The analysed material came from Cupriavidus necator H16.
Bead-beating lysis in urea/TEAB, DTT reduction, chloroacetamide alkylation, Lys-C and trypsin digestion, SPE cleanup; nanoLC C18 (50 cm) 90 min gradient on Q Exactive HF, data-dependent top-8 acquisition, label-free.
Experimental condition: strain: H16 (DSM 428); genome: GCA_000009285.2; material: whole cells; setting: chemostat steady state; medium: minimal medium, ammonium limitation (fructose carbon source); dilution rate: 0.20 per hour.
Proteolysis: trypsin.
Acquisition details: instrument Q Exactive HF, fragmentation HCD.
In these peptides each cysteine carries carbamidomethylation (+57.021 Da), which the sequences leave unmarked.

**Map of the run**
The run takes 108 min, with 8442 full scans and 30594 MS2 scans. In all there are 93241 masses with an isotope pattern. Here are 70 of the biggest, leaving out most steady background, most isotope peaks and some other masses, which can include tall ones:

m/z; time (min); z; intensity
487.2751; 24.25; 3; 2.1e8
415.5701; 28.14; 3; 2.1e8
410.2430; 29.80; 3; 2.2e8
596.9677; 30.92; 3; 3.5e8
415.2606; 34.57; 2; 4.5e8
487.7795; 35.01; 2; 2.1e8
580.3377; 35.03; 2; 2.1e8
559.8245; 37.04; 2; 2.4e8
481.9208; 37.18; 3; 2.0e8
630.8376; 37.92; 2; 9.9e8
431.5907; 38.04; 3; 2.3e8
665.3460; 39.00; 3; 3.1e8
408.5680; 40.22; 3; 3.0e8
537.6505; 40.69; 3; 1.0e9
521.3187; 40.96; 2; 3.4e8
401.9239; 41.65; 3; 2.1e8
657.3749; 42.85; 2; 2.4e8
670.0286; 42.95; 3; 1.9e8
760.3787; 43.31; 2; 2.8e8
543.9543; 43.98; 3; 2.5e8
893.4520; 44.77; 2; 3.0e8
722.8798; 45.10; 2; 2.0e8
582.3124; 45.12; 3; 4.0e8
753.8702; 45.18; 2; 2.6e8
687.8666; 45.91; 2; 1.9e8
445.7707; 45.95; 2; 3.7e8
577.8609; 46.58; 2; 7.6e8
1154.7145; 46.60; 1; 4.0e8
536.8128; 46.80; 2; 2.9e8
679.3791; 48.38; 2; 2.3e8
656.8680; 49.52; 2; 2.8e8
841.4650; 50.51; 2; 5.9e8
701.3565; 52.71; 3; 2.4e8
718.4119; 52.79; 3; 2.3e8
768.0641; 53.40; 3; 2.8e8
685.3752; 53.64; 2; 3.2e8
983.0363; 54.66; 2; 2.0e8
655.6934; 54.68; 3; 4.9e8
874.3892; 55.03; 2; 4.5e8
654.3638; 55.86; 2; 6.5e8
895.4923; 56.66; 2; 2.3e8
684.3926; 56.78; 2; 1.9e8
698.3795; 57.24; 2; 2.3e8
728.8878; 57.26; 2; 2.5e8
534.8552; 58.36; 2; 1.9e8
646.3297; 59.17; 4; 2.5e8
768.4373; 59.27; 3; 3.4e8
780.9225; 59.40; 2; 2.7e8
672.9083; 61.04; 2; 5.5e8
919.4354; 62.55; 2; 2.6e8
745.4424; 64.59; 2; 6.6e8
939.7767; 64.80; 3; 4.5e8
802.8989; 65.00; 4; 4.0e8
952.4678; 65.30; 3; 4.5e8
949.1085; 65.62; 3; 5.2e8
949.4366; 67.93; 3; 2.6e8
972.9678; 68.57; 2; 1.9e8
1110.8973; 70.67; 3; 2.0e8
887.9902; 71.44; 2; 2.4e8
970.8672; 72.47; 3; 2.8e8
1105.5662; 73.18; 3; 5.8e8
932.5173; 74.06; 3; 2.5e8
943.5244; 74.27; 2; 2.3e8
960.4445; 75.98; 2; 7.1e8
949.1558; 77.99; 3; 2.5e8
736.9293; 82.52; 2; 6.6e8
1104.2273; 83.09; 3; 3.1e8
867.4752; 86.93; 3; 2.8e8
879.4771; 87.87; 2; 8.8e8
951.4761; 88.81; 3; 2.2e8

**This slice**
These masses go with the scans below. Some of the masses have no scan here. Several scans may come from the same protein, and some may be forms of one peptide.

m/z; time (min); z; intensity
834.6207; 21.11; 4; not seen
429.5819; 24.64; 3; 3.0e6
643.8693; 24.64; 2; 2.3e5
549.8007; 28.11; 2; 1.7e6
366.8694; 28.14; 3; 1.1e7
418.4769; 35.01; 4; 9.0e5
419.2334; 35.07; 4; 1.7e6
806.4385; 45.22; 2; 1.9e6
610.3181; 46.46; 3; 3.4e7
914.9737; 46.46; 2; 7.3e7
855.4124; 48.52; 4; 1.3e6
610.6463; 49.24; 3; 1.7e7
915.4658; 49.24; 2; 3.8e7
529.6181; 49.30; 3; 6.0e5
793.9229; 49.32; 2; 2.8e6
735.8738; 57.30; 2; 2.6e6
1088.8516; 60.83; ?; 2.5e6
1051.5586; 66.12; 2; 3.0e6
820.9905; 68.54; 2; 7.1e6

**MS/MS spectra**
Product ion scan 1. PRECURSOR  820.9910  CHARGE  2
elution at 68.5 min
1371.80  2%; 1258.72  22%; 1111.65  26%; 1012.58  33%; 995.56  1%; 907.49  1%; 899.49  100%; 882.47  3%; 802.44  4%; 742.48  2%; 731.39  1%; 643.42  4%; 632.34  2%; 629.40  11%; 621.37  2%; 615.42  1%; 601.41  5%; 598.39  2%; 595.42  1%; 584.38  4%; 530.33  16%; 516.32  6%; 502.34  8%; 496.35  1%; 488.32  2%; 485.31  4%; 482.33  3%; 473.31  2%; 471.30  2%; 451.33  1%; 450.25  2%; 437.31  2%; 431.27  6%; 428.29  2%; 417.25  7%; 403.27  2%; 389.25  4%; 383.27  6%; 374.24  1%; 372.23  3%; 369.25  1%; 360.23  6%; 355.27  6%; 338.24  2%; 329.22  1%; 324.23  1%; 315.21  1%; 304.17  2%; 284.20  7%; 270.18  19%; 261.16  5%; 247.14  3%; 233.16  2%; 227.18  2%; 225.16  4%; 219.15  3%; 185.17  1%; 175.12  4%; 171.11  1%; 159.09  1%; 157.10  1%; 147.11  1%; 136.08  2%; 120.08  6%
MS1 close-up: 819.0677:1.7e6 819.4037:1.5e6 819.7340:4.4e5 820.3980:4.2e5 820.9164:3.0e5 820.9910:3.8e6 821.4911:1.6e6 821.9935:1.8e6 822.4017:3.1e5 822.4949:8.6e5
Fragment ions: 120.08: imm F; 157.10: b2+; 171.11: int. GL; 175.12: y1+; 219.15: int. FV-CO; 227.18: int. LL; 233.16: int. LF-CO; 247.14: int. FV; 261.16: int. LF; 270.18: b3+; 284.20: int. GLL; 355.27: a4+; 360.23: int. LFV; 372.23: y3-NH3+; 374.24: int. LLF; 383.27: b4+; 389.25: y3+; 431.27: int. GLLF; 450.25: y8++; 473.31: int. LLFV; 502.34: a5+; 530.33: b5+; 601.41: a6+; 629.40: b6+; 632.34: y5+; 742.48: b7+; 802.44: y7+; 882.47: y8-NH3+; 899.49: y8+; 995.56: y9-NH3+; 1012.58: y9+; 1111.65: y10+; 1258.72: y11+; 1371.80: y12+
Potential peptides:
1. VGLLFVIPGINETIR: firm

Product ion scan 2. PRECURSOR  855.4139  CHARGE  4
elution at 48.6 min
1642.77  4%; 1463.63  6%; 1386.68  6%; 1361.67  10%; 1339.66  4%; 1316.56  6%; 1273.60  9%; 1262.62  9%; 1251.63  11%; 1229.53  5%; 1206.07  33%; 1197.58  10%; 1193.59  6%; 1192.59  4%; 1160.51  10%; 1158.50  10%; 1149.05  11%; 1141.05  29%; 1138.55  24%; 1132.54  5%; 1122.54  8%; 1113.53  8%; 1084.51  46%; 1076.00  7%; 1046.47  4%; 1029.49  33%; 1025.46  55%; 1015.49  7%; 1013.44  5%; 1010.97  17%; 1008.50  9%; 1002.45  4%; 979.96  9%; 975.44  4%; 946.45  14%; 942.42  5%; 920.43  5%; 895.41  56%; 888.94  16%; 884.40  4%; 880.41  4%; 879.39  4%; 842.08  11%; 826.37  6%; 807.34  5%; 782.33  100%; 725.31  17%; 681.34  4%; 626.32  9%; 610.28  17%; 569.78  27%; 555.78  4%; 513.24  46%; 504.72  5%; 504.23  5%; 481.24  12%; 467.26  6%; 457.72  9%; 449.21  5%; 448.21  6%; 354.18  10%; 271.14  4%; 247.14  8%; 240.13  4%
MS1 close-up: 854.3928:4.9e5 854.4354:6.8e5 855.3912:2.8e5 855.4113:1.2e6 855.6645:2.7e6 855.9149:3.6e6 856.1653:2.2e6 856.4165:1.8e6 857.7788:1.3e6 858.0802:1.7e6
Fragment ions: 240.13: int. PAA; 354.18: int. PAAN; 448.21: y9++; 449.21: b9++; 467.26: int. PAANL; 481.24: y5+; 504.23: b10-H2O++; 504.72: b10-NH3++; 513.24: b10++; 569.78: b11++; 626.32: b12++; 681.34: y14++; 782.33: y8+; 826.37: b8+; 842.08: b23+++; 879.39: b9-H2O+; 888.94: y17++; 895.41: y9+; 946.45: y18++; 979.96: b17++; 1002.45: y19-NH3++; 1008.50: y10+; 1010.97: y19++; 1025.46: b10+; 1029.49: b18++; 1076.00: y20-NH3++; 1084.51: y20++; 1113.53: b20++; 1122.54: y11+; 1132.54: y21-NH3++; 1138.55: b11+; 1141.05: y21++; 1149.05: b21++; 1193.59: y12+; 1197.58: y22++; 1206.07: b22++; 1251.63: b12+; 1262.62: b23++; 1361.67: y14+; 1642.77: b15+
Potential peptides:
1. LGQHSSDTAQILFEDCRVPAANLLGDEGGGYK: firm

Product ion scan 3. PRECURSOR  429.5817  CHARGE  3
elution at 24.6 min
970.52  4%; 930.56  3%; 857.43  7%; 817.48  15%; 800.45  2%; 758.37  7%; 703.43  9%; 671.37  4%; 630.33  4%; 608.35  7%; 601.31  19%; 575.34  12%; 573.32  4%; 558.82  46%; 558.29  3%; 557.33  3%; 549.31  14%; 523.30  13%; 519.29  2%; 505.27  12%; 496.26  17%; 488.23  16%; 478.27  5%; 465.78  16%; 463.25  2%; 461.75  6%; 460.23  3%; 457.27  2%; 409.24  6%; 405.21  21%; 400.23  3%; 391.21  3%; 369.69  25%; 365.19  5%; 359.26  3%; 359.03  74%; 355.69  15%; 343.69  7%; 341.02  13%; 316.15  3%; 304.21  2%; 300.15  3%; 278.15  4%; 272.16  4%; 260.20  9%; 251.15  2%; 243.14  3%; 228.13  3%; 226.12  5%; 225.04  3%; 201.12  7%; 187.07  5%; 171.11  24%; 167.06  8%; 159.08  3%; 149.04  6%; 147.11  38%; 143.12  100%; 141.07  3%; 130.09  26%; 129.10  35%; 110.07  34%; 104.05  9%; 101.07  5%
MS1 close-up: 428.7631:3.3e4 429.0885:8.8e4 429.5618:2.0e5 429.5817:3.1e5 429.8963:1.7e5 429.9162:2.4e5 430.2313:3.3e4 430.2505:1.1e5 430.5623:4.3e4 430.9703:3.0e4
Fragment ions: 129.10: y1-H2O+; 130.09: y1-NH3+; 143.12: a2+; 147.11: y1+; 159.08: int. AD-CO; 171.11: b2+; 187.07: int. AD; 228.13: int. IN; 243.14: int. NK; 260.20: y2+; 300.15: int. ADI; 316.15: int. SEV; 359.26: y3+; 409.24: y7++; 457.27: y8-NH3++; 465.78: y8++; 505.27: b10-H2O++; 523.30: y9++; 557.33: y5-H2O+; 558.82: y10++; 575.34: y5+; 608.35: y11++; 703.43: y6+; 800.45: y7-NH3+; 817.48: y7+; 930.56: y8+
Potential peptides:
1. AVADINKSEVIK: firm
Probably co-isolated: MRAEIHALSMK [z=3] - 278.15: y2+; 365.19: y3+; 478.27: y4+; 488.23: b4+; 549.31: y5+; 601.31: b5+

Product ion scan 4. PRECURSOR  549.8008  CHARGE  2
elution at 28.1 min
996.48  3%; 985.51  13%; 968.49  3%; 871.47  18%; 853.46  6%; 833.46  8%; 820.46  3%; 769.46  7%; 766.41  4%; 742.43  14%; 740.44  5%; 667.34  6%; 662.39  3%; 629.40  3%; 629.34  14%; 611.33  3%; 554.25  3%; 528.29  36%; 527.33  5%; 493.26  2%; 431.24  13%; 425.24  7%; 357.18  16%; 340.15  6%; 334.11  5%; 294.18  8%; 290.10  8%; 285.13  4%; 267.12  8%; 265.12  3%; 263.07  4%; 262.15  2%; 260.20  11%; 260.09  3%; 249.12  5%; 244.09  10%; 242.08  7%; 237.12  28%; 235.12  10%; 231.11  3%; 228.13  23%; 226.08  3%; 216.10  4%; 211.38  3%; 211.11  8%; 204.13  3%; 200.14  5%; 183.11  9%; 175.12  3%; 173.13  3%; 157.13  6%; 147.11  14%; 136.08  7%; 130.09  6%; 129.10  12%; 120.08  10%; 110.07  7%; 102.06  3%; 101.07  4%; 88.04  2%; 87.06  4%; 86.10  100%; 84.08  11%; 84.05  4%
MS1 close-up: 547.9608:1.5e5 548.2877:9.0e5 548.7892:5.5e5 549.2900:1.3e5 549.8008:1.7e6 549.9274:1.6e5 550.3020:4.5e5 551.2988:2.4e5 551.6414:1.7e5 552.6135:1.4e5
Fragment ions: 84.05: imm E-H2O; 84.08: imm K-NH3; 86.10: imm L/I; 87.06: imm N; 102.06: imm E; 110.07: imm H; 120.08: imm F; 129.10: y1-H2O+; 130.09: y1-NH3+; 147.11: y1+; 200.14: a2+; 211.11: b2-NH3+; 216.10: int. NE-CO; 226.08: int. NE-H2O; 228.13: b2+; 235.12: int. PH; 244.09: int. NE; 285.13: int. HF; 294.18: y2+; 340.15: b3-NH3+; 357.18: b3+; 431.24: y3+; 493.26: y8++; 528.29: y4+; 611.33: y5-H2O+; 629.34: y5+; 742.43: y6+; 853.46: y7-H2O+; 871.47: y7+; 968.49: y8-NH3+; 985.51: y8+
Potential peptides:
1. INELTPHFK: firm

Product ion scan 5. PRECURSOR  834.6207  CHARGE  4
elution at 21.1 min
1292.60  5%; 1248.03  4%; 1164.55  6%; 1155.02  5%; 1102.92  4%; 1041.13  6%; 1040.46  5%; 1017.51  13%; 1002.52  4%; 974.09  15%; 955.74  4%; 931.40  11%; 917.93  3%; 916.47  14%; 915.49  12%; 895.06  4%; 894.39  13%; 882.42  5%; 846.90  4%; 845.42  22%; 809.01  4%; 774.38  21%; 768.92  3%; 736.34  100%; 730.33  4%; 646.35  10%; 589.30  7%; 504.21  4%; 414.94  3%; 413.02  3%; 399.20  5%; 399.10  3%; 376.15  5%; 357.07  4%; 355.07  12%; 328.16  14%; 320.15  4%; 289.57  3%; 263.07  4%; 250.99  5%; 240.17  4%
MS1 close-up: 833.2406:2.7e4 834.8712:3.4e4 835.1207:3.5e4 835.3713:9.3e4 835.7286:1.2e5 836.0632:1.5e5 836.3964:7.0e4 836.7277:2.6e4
Fragment ions: 328.16: b3+; 399.20: b4+; 646.35: y6+; 846.90: y16++; 882.42: y17++; 894.39: y26+++; 915.49: y9+; 917.93: y18++; 1002.52: y10+; 1155.02: y22++; 1248.03: y24++
Potential peptides:
1. AQQAQQADADCNAEAAHATEHDSPATPVSTSR: good

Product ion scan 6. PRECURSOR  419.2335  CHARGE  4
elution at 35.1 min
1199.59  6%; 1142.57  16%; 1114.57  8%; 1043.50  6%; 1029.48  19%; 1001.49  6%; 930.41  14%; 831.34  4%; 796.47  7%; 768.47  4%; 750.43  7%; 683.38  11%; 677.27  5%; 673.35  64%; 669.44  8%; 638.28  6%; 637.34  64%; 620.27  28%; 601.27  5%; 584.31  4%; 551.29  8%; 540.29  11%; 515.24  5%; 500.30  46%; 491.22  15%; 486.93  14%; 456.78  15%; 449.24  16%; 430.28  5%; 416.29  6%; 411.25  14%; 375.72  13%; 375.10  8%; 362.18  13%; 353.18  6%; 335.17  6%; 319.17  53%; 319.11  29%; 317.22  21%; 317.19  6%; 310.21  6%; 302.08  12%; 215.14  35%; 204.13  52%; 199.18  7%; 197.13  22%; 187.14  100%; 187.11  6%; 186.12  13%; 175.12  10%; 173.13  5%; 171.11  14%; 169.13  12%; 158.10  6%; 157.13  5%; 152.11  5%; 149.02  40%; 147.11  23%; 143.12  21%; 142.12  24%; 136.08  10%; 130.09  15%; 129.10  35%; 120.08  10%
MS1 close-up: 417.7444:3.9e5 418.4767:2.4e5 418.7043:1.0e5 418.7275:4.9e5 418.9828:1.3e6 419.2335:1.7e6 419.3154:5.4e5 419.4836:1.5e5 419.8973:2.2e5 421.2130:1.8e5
Fragment ions: 175.12: y1+; 215.14: a2+; 319.17: y5++; 362.18: b3-H2O+; 375.72: y6++; 411.25: y3+; 491.22: b4-H2O+; 540.29: y4+; 620.27: b5-H2O+; 637.34: y5+; 638.28: b5+; 750.43: y6+
Potential peptides:
1. ELHEEIGLLPEHVR with an M+3 precursor: good

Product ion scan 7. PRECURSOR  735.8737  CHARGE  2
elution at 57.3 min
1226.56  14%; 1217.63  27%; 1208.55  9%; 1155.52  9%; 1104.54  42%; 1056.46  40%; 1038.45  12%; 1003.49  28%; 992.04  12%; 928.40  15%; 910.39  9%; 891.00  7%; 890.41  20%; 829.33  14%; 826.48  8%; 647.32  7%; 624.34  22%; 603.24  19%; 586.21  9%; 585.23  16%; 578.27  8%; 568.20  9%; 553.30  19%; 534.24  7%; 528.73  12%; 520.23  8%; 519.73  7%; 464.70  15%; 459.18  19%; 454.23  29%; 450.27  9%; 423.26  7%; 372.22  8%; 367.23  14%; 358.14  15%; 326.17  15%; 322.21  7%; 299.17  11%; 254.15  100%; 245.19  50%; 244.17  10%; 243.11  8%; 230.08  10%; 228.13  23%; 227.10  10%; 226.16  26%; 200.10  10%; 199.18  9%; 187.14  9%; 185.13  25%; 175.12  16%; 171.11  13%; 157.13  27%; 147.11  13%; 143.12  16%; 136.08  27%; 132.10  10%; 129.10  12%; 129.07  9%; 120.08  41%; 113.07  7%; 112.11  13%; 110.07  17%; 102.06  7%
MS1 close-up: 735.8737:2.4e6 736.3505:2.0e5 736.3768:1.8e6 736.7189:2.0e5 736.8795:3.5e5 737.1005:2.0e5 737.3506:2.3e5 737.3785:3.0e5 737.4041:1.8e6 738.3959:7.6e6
Fragment ions: 102.06: imm E; 129.07: b2+; 132.10: y1+; 243.11: b3+; 245.19: y2+; 299.17: int. QVA; 326.17: int. PEV; 358.14: b4+; 454.23: int. PEVQ; 459.18: b5+; 553.30: int. PEVQV; 585.23: b7-H2O+; 586.21: b7-NH3+; 603.24: b7+; 624.34: int. PEVQVA; 829.33: b9+; 910.39: b10-H2O+; 928.40: b10+; 1038.45: b11-H2O+; 1056.46: b11+; 1155.52: b12+; 1208.55: b13-H2O+; 1226.56: b13+
Potential peptides:
1. GANDTGSPEVQVALL: firm

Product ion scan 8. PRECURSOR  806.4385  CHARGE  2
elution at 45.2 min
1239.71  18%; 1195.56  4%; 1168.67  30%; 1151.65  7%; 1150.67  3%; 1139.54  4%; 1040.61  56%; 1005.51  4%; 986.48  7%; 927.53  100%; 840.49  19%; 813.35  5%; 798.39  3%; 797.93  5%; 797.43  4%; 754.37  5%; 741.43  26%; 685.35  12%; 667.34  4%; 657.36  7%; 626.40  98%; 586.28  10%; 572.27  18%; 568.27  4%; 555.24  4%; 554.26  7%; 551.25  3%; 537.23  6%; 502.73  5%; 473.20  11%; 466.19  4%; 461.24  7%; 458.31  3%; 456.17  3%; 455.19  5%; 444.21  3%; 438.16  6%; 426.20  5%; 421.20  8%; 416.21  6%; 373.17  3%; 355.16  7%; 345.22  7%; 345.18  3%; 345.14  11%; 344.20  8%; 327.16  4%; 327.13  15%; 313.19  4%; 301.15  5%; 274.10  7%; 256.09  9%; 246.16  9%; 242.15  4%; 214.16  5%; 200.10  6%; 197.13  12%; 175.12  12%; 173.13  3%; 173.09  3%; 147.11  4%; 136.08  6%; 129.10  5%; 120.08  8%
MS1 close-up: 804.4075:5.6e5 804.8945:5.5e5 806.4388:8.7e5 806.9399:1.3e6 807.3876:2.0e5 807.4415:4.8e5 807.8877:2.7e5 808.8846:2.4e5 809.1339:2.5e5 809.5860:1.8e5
Fragment ions: 173.09: int. TA; 175.12: y1+; 200.10: int. AQ; 214.16: int. QI-CO; 242.15: int. QI; 246.16: y2+; 256.09: int. N(deam)GT-H2O; 274.10: int. N(deam)GT; 301.15: int. TAQ; 313.19: int. AQI; 345.14: int. N(deam)GTA; 345.18: a4+; 345.22: y3+; 355.16: b4-H2O+; 373.17: b4+; 416.21: a5+; 426.20: b5-H2O+; 444.21: b5+; 458.31: y4+; 554.26: b6-H2O+; 555.24: b6-NH3+; 572.27: b6+; 626.40: y6+; 657.36: a7+; 667.34: b7-H2O+; 685.35: b7+; 741.43: y7+; 754.37: b8-H2O+; 797.43: p-H2O++; 797.93: p-NH3++; 840.49: y8+; 927.53: y9+; 986.48: b10+; 1040.61: y10+; 1150.67: y11-H2O+; 1151.65: y11-NH3+; 1168.67: y11+; 1239.71: y12+
Potential peptides:
1. VN(deam)GTAQISVDPALVAR: firm

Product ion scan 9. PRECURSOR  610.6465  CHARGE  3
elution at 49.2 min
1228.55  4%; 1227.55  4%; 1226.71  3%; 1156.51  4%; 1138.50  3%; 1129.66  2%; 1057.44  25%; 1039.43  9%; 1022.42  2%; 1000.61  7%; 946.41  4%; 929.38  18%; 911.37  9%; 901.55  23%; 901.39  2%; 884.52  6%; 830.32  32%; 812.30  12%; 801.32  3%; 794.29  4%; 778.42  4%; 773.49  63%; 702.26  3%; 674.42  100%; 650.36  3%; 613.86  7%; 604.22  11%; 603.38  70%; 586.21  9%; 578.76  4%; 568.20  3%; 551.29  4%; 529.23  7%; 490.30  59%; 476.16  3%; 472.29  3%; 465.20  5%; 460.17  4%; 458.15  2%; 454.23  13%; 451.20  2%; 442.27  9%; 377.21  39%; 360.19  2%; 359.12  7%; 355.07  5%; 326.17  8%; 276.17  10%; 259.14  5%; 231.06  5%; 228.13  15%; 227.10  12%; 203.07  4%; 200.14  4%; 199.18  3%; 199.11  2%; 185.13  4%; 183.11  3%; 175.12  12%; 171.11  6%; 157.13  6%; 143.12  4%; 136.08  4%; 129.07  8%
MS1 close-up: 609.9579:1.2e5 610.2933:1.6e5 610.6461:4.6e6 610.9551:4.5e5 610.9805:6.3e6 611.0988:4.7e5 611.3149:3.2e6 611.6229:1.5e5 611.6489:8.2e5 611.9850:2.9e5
Fragment ions: 129.07: b2+; 143.12: int. VA-CO; 157.13: int. AL-CO; 171.11: int. VA; 175.12: y1+; 185.13: int. AL; 199.11: int. PE-CO; 200.14: int. VQ-CO; 203.07: int. N(deam)D-CO; 227.10: int. PE; 228.13: int. VQ; 231.06: int. N(deam)D; 259.14: y2-NH3+; 276.17: y2+; 326.17: int. PEV; 359.12: b4+; 360.19: y3-NH3+; 377.21: y3+; 442.27: y8-H2O++; 454.23: int. PEVQ; 460.17: b5+; 472.29: y4-H2O+; 490.30: y4+; 586.21: b7-H2O+; 603.38: y5+; 604.22: b7+; 613.86: y11++; 674.42: y6+; 773.49: y7+; 812.30: b9-H2O+; 830.32: b9+; 884.52: y8-NH3+; 901.39: a10+; 901.55: y8+; 911.37: b10-H2O+; 929.38: b10+; 1000.61: y9+; 1039.43: b11-H2O+; 1057.44: b11+; 1129.66: y10+; 1138.50: b12-H2O+; 1156.51: b12+; 1226.71: y11+; 1227.55: b13+; 1228.55: b13+ isotope
Potential peptides:
1. GAN(deam)DTGSPEVQVALLTTR: firm

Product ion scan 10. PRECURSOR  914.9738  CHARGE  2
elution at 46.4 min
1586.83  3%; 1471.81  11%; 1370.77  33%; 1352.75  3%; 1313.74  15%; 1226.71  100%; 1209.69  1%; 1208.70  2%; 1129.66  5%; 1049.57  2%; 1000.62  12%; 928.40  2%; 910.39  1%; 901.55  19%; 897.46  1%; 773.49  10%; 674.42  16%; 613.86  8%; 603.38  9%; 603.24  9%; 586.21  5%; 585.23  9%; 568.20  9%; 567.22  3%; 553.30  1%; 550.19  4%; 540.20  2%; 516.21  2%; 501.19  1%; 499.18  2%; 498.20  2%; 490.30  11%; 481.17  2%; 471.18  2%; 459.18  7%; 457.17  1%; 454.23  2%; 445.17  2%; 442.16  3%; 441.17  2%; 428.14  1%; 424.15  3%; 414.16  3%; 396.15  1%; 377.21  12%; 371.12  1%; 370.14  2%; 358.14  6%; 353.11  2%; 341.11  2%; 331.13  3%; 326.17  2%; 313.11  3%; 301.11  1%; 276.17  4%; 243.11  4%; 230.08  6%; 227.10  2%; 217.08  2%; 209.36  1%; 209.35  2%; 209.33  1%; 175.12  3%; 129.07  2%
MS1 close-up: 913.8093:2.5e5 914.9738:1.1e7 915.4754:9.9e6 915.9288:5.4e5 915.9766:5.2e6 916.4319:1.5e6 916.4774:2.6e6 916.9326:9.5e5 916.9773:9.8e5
Relative to scan 9, the neutral mass is about 0.98 Da lighter. Shared peaks include that scan's y5+, y6+, y7+, y8+, y9+, y10+, y11+ and y11++. Shifted by that mass: scan 9's b4+ to 358.14, b5+ to 459.18, b7+ to 603.24, b10+ to 928.40.
Fragment ions: 129.07: b2+; 175.12: y1+; 217.08: int. DT; 227.10: int. PE; 230.08: int. ND; 243.11: b3+; 276.17: y2+; 301.11: int. AND; 313.11: int. NDT-H2O; 326.17: int. PEV; 331.13: int. NDT; 341.11: b4-NH3+; 358.14: b4+; 377.21: y3+; 441.17: b5-H2O+; 442.16: b5-NH3+; 454.23: int. PEVQ; 459.18: b5+; 490.30: y4+; 498.20: b6-H2O+; 499.18: b6-NH3+; 516.21: b6+; 553.30: int. PEVQV; 585.23: b7-H2O+; 586.21: b7-NH3+; 603.24: b7+; 603.38: y5+; 613.86: y11++; 674.42: y6+; 773.49: y7+; 901.55: y8+; 910.39: b10-H2O+; 928.40: b10+; 1000.62: y9+; 1129.66: y10+; 1208.70: y11-H2O+; 1209.69: y11-NH3+; 1226.71: y11+; 1313.74: y12+; 1352.75: y13-H2O+; 1370.77: y13+; 1471.81: y14+; 1586.83: y15+
Potential peptides:
1. GANDTGSPEVQVALLTTR: firm

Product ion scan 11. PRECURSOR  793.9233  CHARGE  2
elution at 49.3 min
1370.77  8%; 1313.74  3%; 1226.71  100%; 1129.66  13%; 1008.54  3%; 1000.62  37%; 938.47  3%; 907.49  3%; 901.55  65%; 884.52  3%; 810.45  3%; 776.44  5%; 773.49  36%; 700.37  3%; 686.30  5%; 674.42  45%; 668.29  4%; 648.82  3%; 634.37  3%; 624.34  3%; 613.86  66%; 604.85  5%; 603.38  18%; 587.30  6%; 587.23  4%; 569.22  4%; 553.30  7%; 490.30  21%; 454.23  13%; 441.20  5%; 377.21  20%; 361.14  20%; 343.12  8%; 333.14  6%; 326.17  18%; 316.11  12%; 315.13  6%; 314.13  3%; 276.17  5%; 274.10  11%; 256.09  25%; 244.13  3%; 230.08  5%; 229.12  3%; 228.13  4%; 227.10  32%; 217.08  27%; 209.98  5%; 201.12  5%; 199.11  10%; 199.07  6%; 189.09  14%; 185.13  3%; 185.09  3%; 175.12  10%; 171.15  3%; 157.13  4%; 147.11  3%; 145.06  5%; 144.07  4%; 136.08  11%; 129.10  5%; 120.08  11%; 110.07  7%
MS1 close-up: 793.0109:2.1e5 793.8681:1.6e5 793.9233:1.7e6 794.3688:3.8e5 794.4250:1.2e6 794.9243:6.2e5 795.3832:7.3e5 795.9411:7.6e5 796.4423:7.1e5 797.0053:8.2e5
Against scan 10, the neutral mass is about 242.10 Da lighter. Shared peaks include that scan's y7+, y8+, y9+, y10+, y11+, y11++, y12+ and y13+. Shifted by that mass: scan 10's b5+ to 217.08 (b2+ here), b6+ to 274.10 (b3+ here), b7+ to 361.14 (b4+ here), b10+ to 686.30 (b7+ here).
Fragment ions: 145.06: int. GS; 157.13: int. AL-CO; 175.12: y1+; 185.09: int. SP; 185.13: int. AL; 189.09: a2+; 199.07: b2-H2O+; 199.11: int. PE-CO; 201.12: int. EV-CO; 217.08: b2+; 227.10: int. PE; 228.13: int. VQ; 229.12: int. EV; 256.09: b3-H2O+; 274.10: b3+; 276.17: y2+; 314.13: int. SPE; 326.17: int. PEV; 333.14: a4+; 343.12: b4-H2O+; 361.14: b4+; 377.21: y3+; 454.23: int. PEVQ; 490.30: y4+; 553.30: int. PEVQV; 569.22: b6-H2O+; 587.23: b6+; 603.38: y5+; 604.85: y11-H2O++; 613.86: y11++; 624.34: int. PEVQVA; 668.29: b7-H2O+; 674.42: y6+; 686.30: b7+; 773.49: y7+; 884.52: y8-NH3+; 901.55: y8+; 1000.62: y9+; 1129.66: y10+; 1226.71: y11+; 1313.74: y12+; 1370.77: y13+
Potential peptides:
1. DTGSPEVQVALLTTR: firm

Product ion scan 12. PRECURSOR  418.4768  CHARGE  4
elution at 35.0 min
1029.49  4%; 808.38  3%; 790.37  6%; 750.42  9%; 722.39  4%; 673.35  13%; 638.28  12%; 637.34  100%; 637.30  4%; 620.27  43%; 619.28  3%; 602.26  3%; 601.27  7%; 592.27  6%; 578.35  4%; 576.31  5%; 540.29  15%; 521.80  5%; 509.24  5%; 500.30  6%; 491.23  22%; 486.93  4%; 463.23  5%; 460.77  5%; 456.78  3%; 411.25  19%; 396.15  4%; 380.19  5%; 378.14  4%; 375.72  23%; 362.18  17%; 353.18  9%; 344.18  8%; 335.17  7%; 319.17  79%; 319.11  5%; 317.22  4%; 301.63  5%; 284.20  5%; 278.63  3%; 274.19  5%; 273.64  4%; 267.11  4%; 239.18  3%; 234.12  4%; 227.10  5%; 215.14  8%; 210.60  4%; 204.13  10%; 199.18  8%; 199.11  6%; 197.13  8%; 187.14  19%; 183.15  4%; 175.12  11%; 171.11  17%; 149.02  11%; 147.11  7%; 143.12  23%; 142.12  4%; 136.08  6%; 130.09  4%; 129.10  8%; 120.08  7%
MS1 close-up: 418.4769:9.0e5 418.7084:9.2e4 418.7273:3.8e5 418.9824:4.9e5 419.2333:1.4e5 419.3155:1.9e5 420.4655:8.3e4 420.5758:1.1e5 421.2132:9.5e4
Fragment ions: 143.12: int. IG-CO; 171.11: int. IG; 175.12: y1+; 199.11: int. PE-CO; 215.14: a2+; 227.10: int. PE; 267.11: int. HE; 274.19: y2+; 284.20: int. IGL; 319.17: y5++; 362.18: b3-H2O+; 375.72: y6++; 378.14: int. HEE-H2O; 380.19: b3+; 396.15: int. HEE; 411.25: y3+; 460.77: y8++; 463.23: int. PEHV; 491.23: b4-H2O+; 509.24: b4+; 540.29: y4+; 620.27: b5-H2O+; 637.34: y5+; 638.28: b5+; 750.42: y6+; 790.37: b7-H2O+; 808.38: b7+
Potential peptides:
1. ELHEEIGLLPEHVR: firm

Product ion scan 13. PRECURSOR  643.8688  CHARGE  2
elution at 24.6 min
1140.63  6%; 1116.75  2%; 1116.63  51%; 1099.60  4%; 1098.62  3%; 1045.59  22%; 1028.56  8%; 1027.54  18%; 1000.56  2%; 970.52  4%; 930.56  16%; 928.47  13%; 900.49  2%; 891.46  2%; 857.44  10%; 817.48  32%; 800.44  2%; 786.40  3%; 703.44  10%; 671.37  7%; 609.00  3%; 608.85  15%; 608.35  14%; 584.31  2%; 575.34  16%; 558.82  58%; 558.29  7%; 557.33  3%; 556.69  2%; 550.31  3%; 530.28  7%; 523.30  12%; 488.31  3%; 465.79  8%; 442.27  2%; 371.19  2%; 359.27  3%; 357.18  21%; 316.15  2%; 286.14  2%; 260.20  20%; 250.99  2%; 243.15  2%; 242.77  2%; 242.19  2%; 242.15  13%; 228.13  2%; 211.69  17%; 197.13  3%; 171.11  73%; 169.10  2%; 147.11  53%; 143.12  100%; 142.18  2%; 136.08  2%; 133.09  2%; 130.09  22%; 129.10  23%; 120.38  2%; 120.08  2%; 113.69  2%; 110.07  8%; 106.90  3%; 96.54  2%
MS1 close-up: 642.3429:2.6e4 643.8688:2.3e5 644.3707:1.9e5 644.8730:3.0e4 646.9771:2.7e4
The same neutral mass as scan 3, at another charge and at about the same time. Recurring here: that scan's y5+, y6+, y7+, y8+, y8++, y9++, y10++ and y11++.
Fragment ions: 129.10: y1-H2O+; 130.09: y1-NH3+; 143.12: a2+; 147.11: y1+; 171.11: b2+; 228.13: int. IN; 242.15: b3+; 242.19: y2-H2O+; 243.15: int. NK; 260.20: y2+; 286.14: int. VAD; 316.15: int. SEV; 357.18: b4+; 359.27: y3+; 465.79: y8++; 488.31: y4+; 523.30: y9++; 550.31: y10-NH3++; 557.33: y5-H2O+; 558.82: y10++; 575.34: y5+; 584.31: b6+; 608.35: y11++; 608.85: y11++ isotope; 703.44: y6+; 817.48: y7+; 928.47: b9+; 930.56: y8+; 1027.54: b10+; 1028.56: y9-NH3+; 1045.59: y9+; 1098.62: y10-H2O+; 1099.60: y10-NH3+; 1116.63: y10+; 1140.63: b11+
Potential peptides:
1. AVADINKSEVIK: firm

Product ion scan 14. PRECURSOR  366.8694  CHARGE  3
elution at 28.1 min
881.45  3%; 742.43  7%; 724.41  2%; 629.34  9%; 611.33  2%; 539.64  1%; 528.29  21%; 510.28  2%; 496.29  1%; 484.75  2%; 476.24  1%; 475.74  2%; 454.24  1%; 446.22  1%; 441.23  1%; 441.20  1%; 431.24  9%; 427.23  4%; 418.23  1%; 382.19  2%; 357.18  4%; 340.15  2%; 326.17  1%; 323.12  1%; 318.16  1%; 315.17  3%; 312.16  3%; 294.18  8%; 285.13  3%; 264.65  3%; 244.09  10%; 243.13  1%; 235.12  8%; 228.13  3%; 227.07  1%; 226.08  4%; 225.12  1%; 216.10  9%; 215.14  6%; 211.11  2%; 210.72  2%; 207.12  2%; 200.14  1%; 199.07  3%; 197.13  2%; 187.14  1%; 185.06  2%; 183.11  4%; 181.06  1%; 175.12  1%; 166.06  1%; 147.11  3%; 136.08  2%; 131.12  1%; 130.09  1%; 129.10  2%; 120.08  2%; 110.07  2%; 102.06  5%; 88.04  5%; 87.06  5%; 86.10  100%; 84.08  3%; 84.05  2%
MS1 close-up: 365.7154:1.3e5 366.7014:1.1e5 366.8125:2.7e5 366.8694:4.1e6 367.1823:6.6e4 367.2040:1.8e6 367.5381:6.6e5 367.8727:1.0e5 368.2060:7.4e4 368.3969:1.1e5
The same neutral mass as scan 4, in a different charge state and at about the same time. Recurring here: scan 4's b2+, b3+, y1+, y2+, y3+, y4+, y5+ and y6+.
Fragment ions: 84.05: imm E-H2O; 84.08: imm K-NH3; 86.10: imm L/I; 87.06: imm N; 102.06: imm E; 110.07: imm H; 120.08: imm F; 129.10: y1-H2O+; 130.09: y1-NH3+; 147.11: y1+; 187.14: int. LT-CO; 197.13: int. LT-H2O; 200.14: a2+; 207.12: int. PH-CO; 211.11: b2-NH3+; 215.14: int. LT; 216.10: int. NE-CO; 225.12: int. EL-H2O; 226.08: int. NE-H2O; 228.13: b2+; 235.12: int. PH; 243.13: int. EL; 244.09: int. NE; 264.65: y4++; 285.13: int. HF; 294.18: y2+; 315.17: y5++; 340.15: b3-NH3+; 357.18: b3+; 382.19: int. PHF; 427.23: y7-H2O++; 431.24: y3+; 484.75: y8-NH3++; 510.28: y4-H2O+; 528.29: y4+; 611.33: y5-H2O+; 629.34: y5+; 724.41: y6-H2O+; 742.43: y6+
Potential peptides:
1. INELTPHFK: firm

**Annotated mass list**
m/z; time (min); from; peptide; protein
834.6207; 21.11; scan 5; AQQAQQADADCNAEAAHATEHDSPATPVSTSR; rppH
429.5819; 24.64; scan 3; AVADINKSEVIK; rpsO
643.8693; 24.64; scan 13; AVADINKSEVIK; rpsO
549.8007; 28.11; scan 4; INELTPHFK; rpsO
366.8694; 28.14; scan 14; INELTPHFK; rpsO
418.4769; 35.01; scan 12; ELHEEIGLLPEHVR; rppH
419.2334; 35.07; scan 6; ELHEEIGLLPEHVR with an M+3 precursor; rppH
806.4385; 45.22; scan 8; VN(deam)GTAQISVDPALVAR; Predicted flavin-nucleotide-binding protein related to pyridoxine 5'-phosphate oxidase (Q0K810)
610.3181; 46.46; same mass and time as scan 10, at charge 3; GANDTGSPEVQVALLTTR; rpsO
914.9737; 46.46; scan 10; GANDTGSPEVQVALLTTR; rpsO
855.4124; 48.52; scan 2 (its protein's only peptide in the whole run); LGQHSSDTAQILFEDCRVPAANLLGDEGGGYK; 3-sulfinopropanoyl-CoA desulfinase (Q0KF97) (rests on one peptide)
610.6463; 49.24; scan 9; GAN(deam)DTGSPEVQVALLTTR; rpsO
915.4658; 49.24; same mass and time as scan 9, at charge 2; GAN(deam)DTGSPEVQVALLTTR; rpsO
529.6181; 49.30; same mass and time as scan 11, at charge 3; DTGSPEVQVALLTTR; rpsO
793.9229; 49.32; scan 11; DTGSPEVQVALLTTR; rpsO
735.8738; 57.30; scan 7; GANDTGSPEVQVALL; rpsO
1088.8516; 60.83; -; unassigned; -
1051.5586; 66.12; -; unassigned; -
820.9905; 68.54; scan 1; VGLLFVIPGINETIR; Predicted flavin-nucleotide-binding protein related to pyridoxine 5'-phosphate oxidase (Q0K810)

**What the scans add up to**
- Scans 1 and 8: 2 peptides of Predicted flavin-nucleotide-binding protein related to pyridoxine 5'-phosphate oxidase (H16_A2782, Q0K810). These scans cover residues 98-128 of its 205 residues.
- Scans 3, 4, 7, 9, 10, 11, 13 and 14: 5 peptides of Small ribosomal subunit protein uS15 (rpsO, Q0KCT5). These scans cover residues 2-13 and 18-44 of its 89 residues.
- Scans 5, 6 and 12: 2 peptides of RNA pyrophosphohydrolase (rppH, Q0K6P9). These scans cover residues 53-66 and 189-220 of its 224 residues.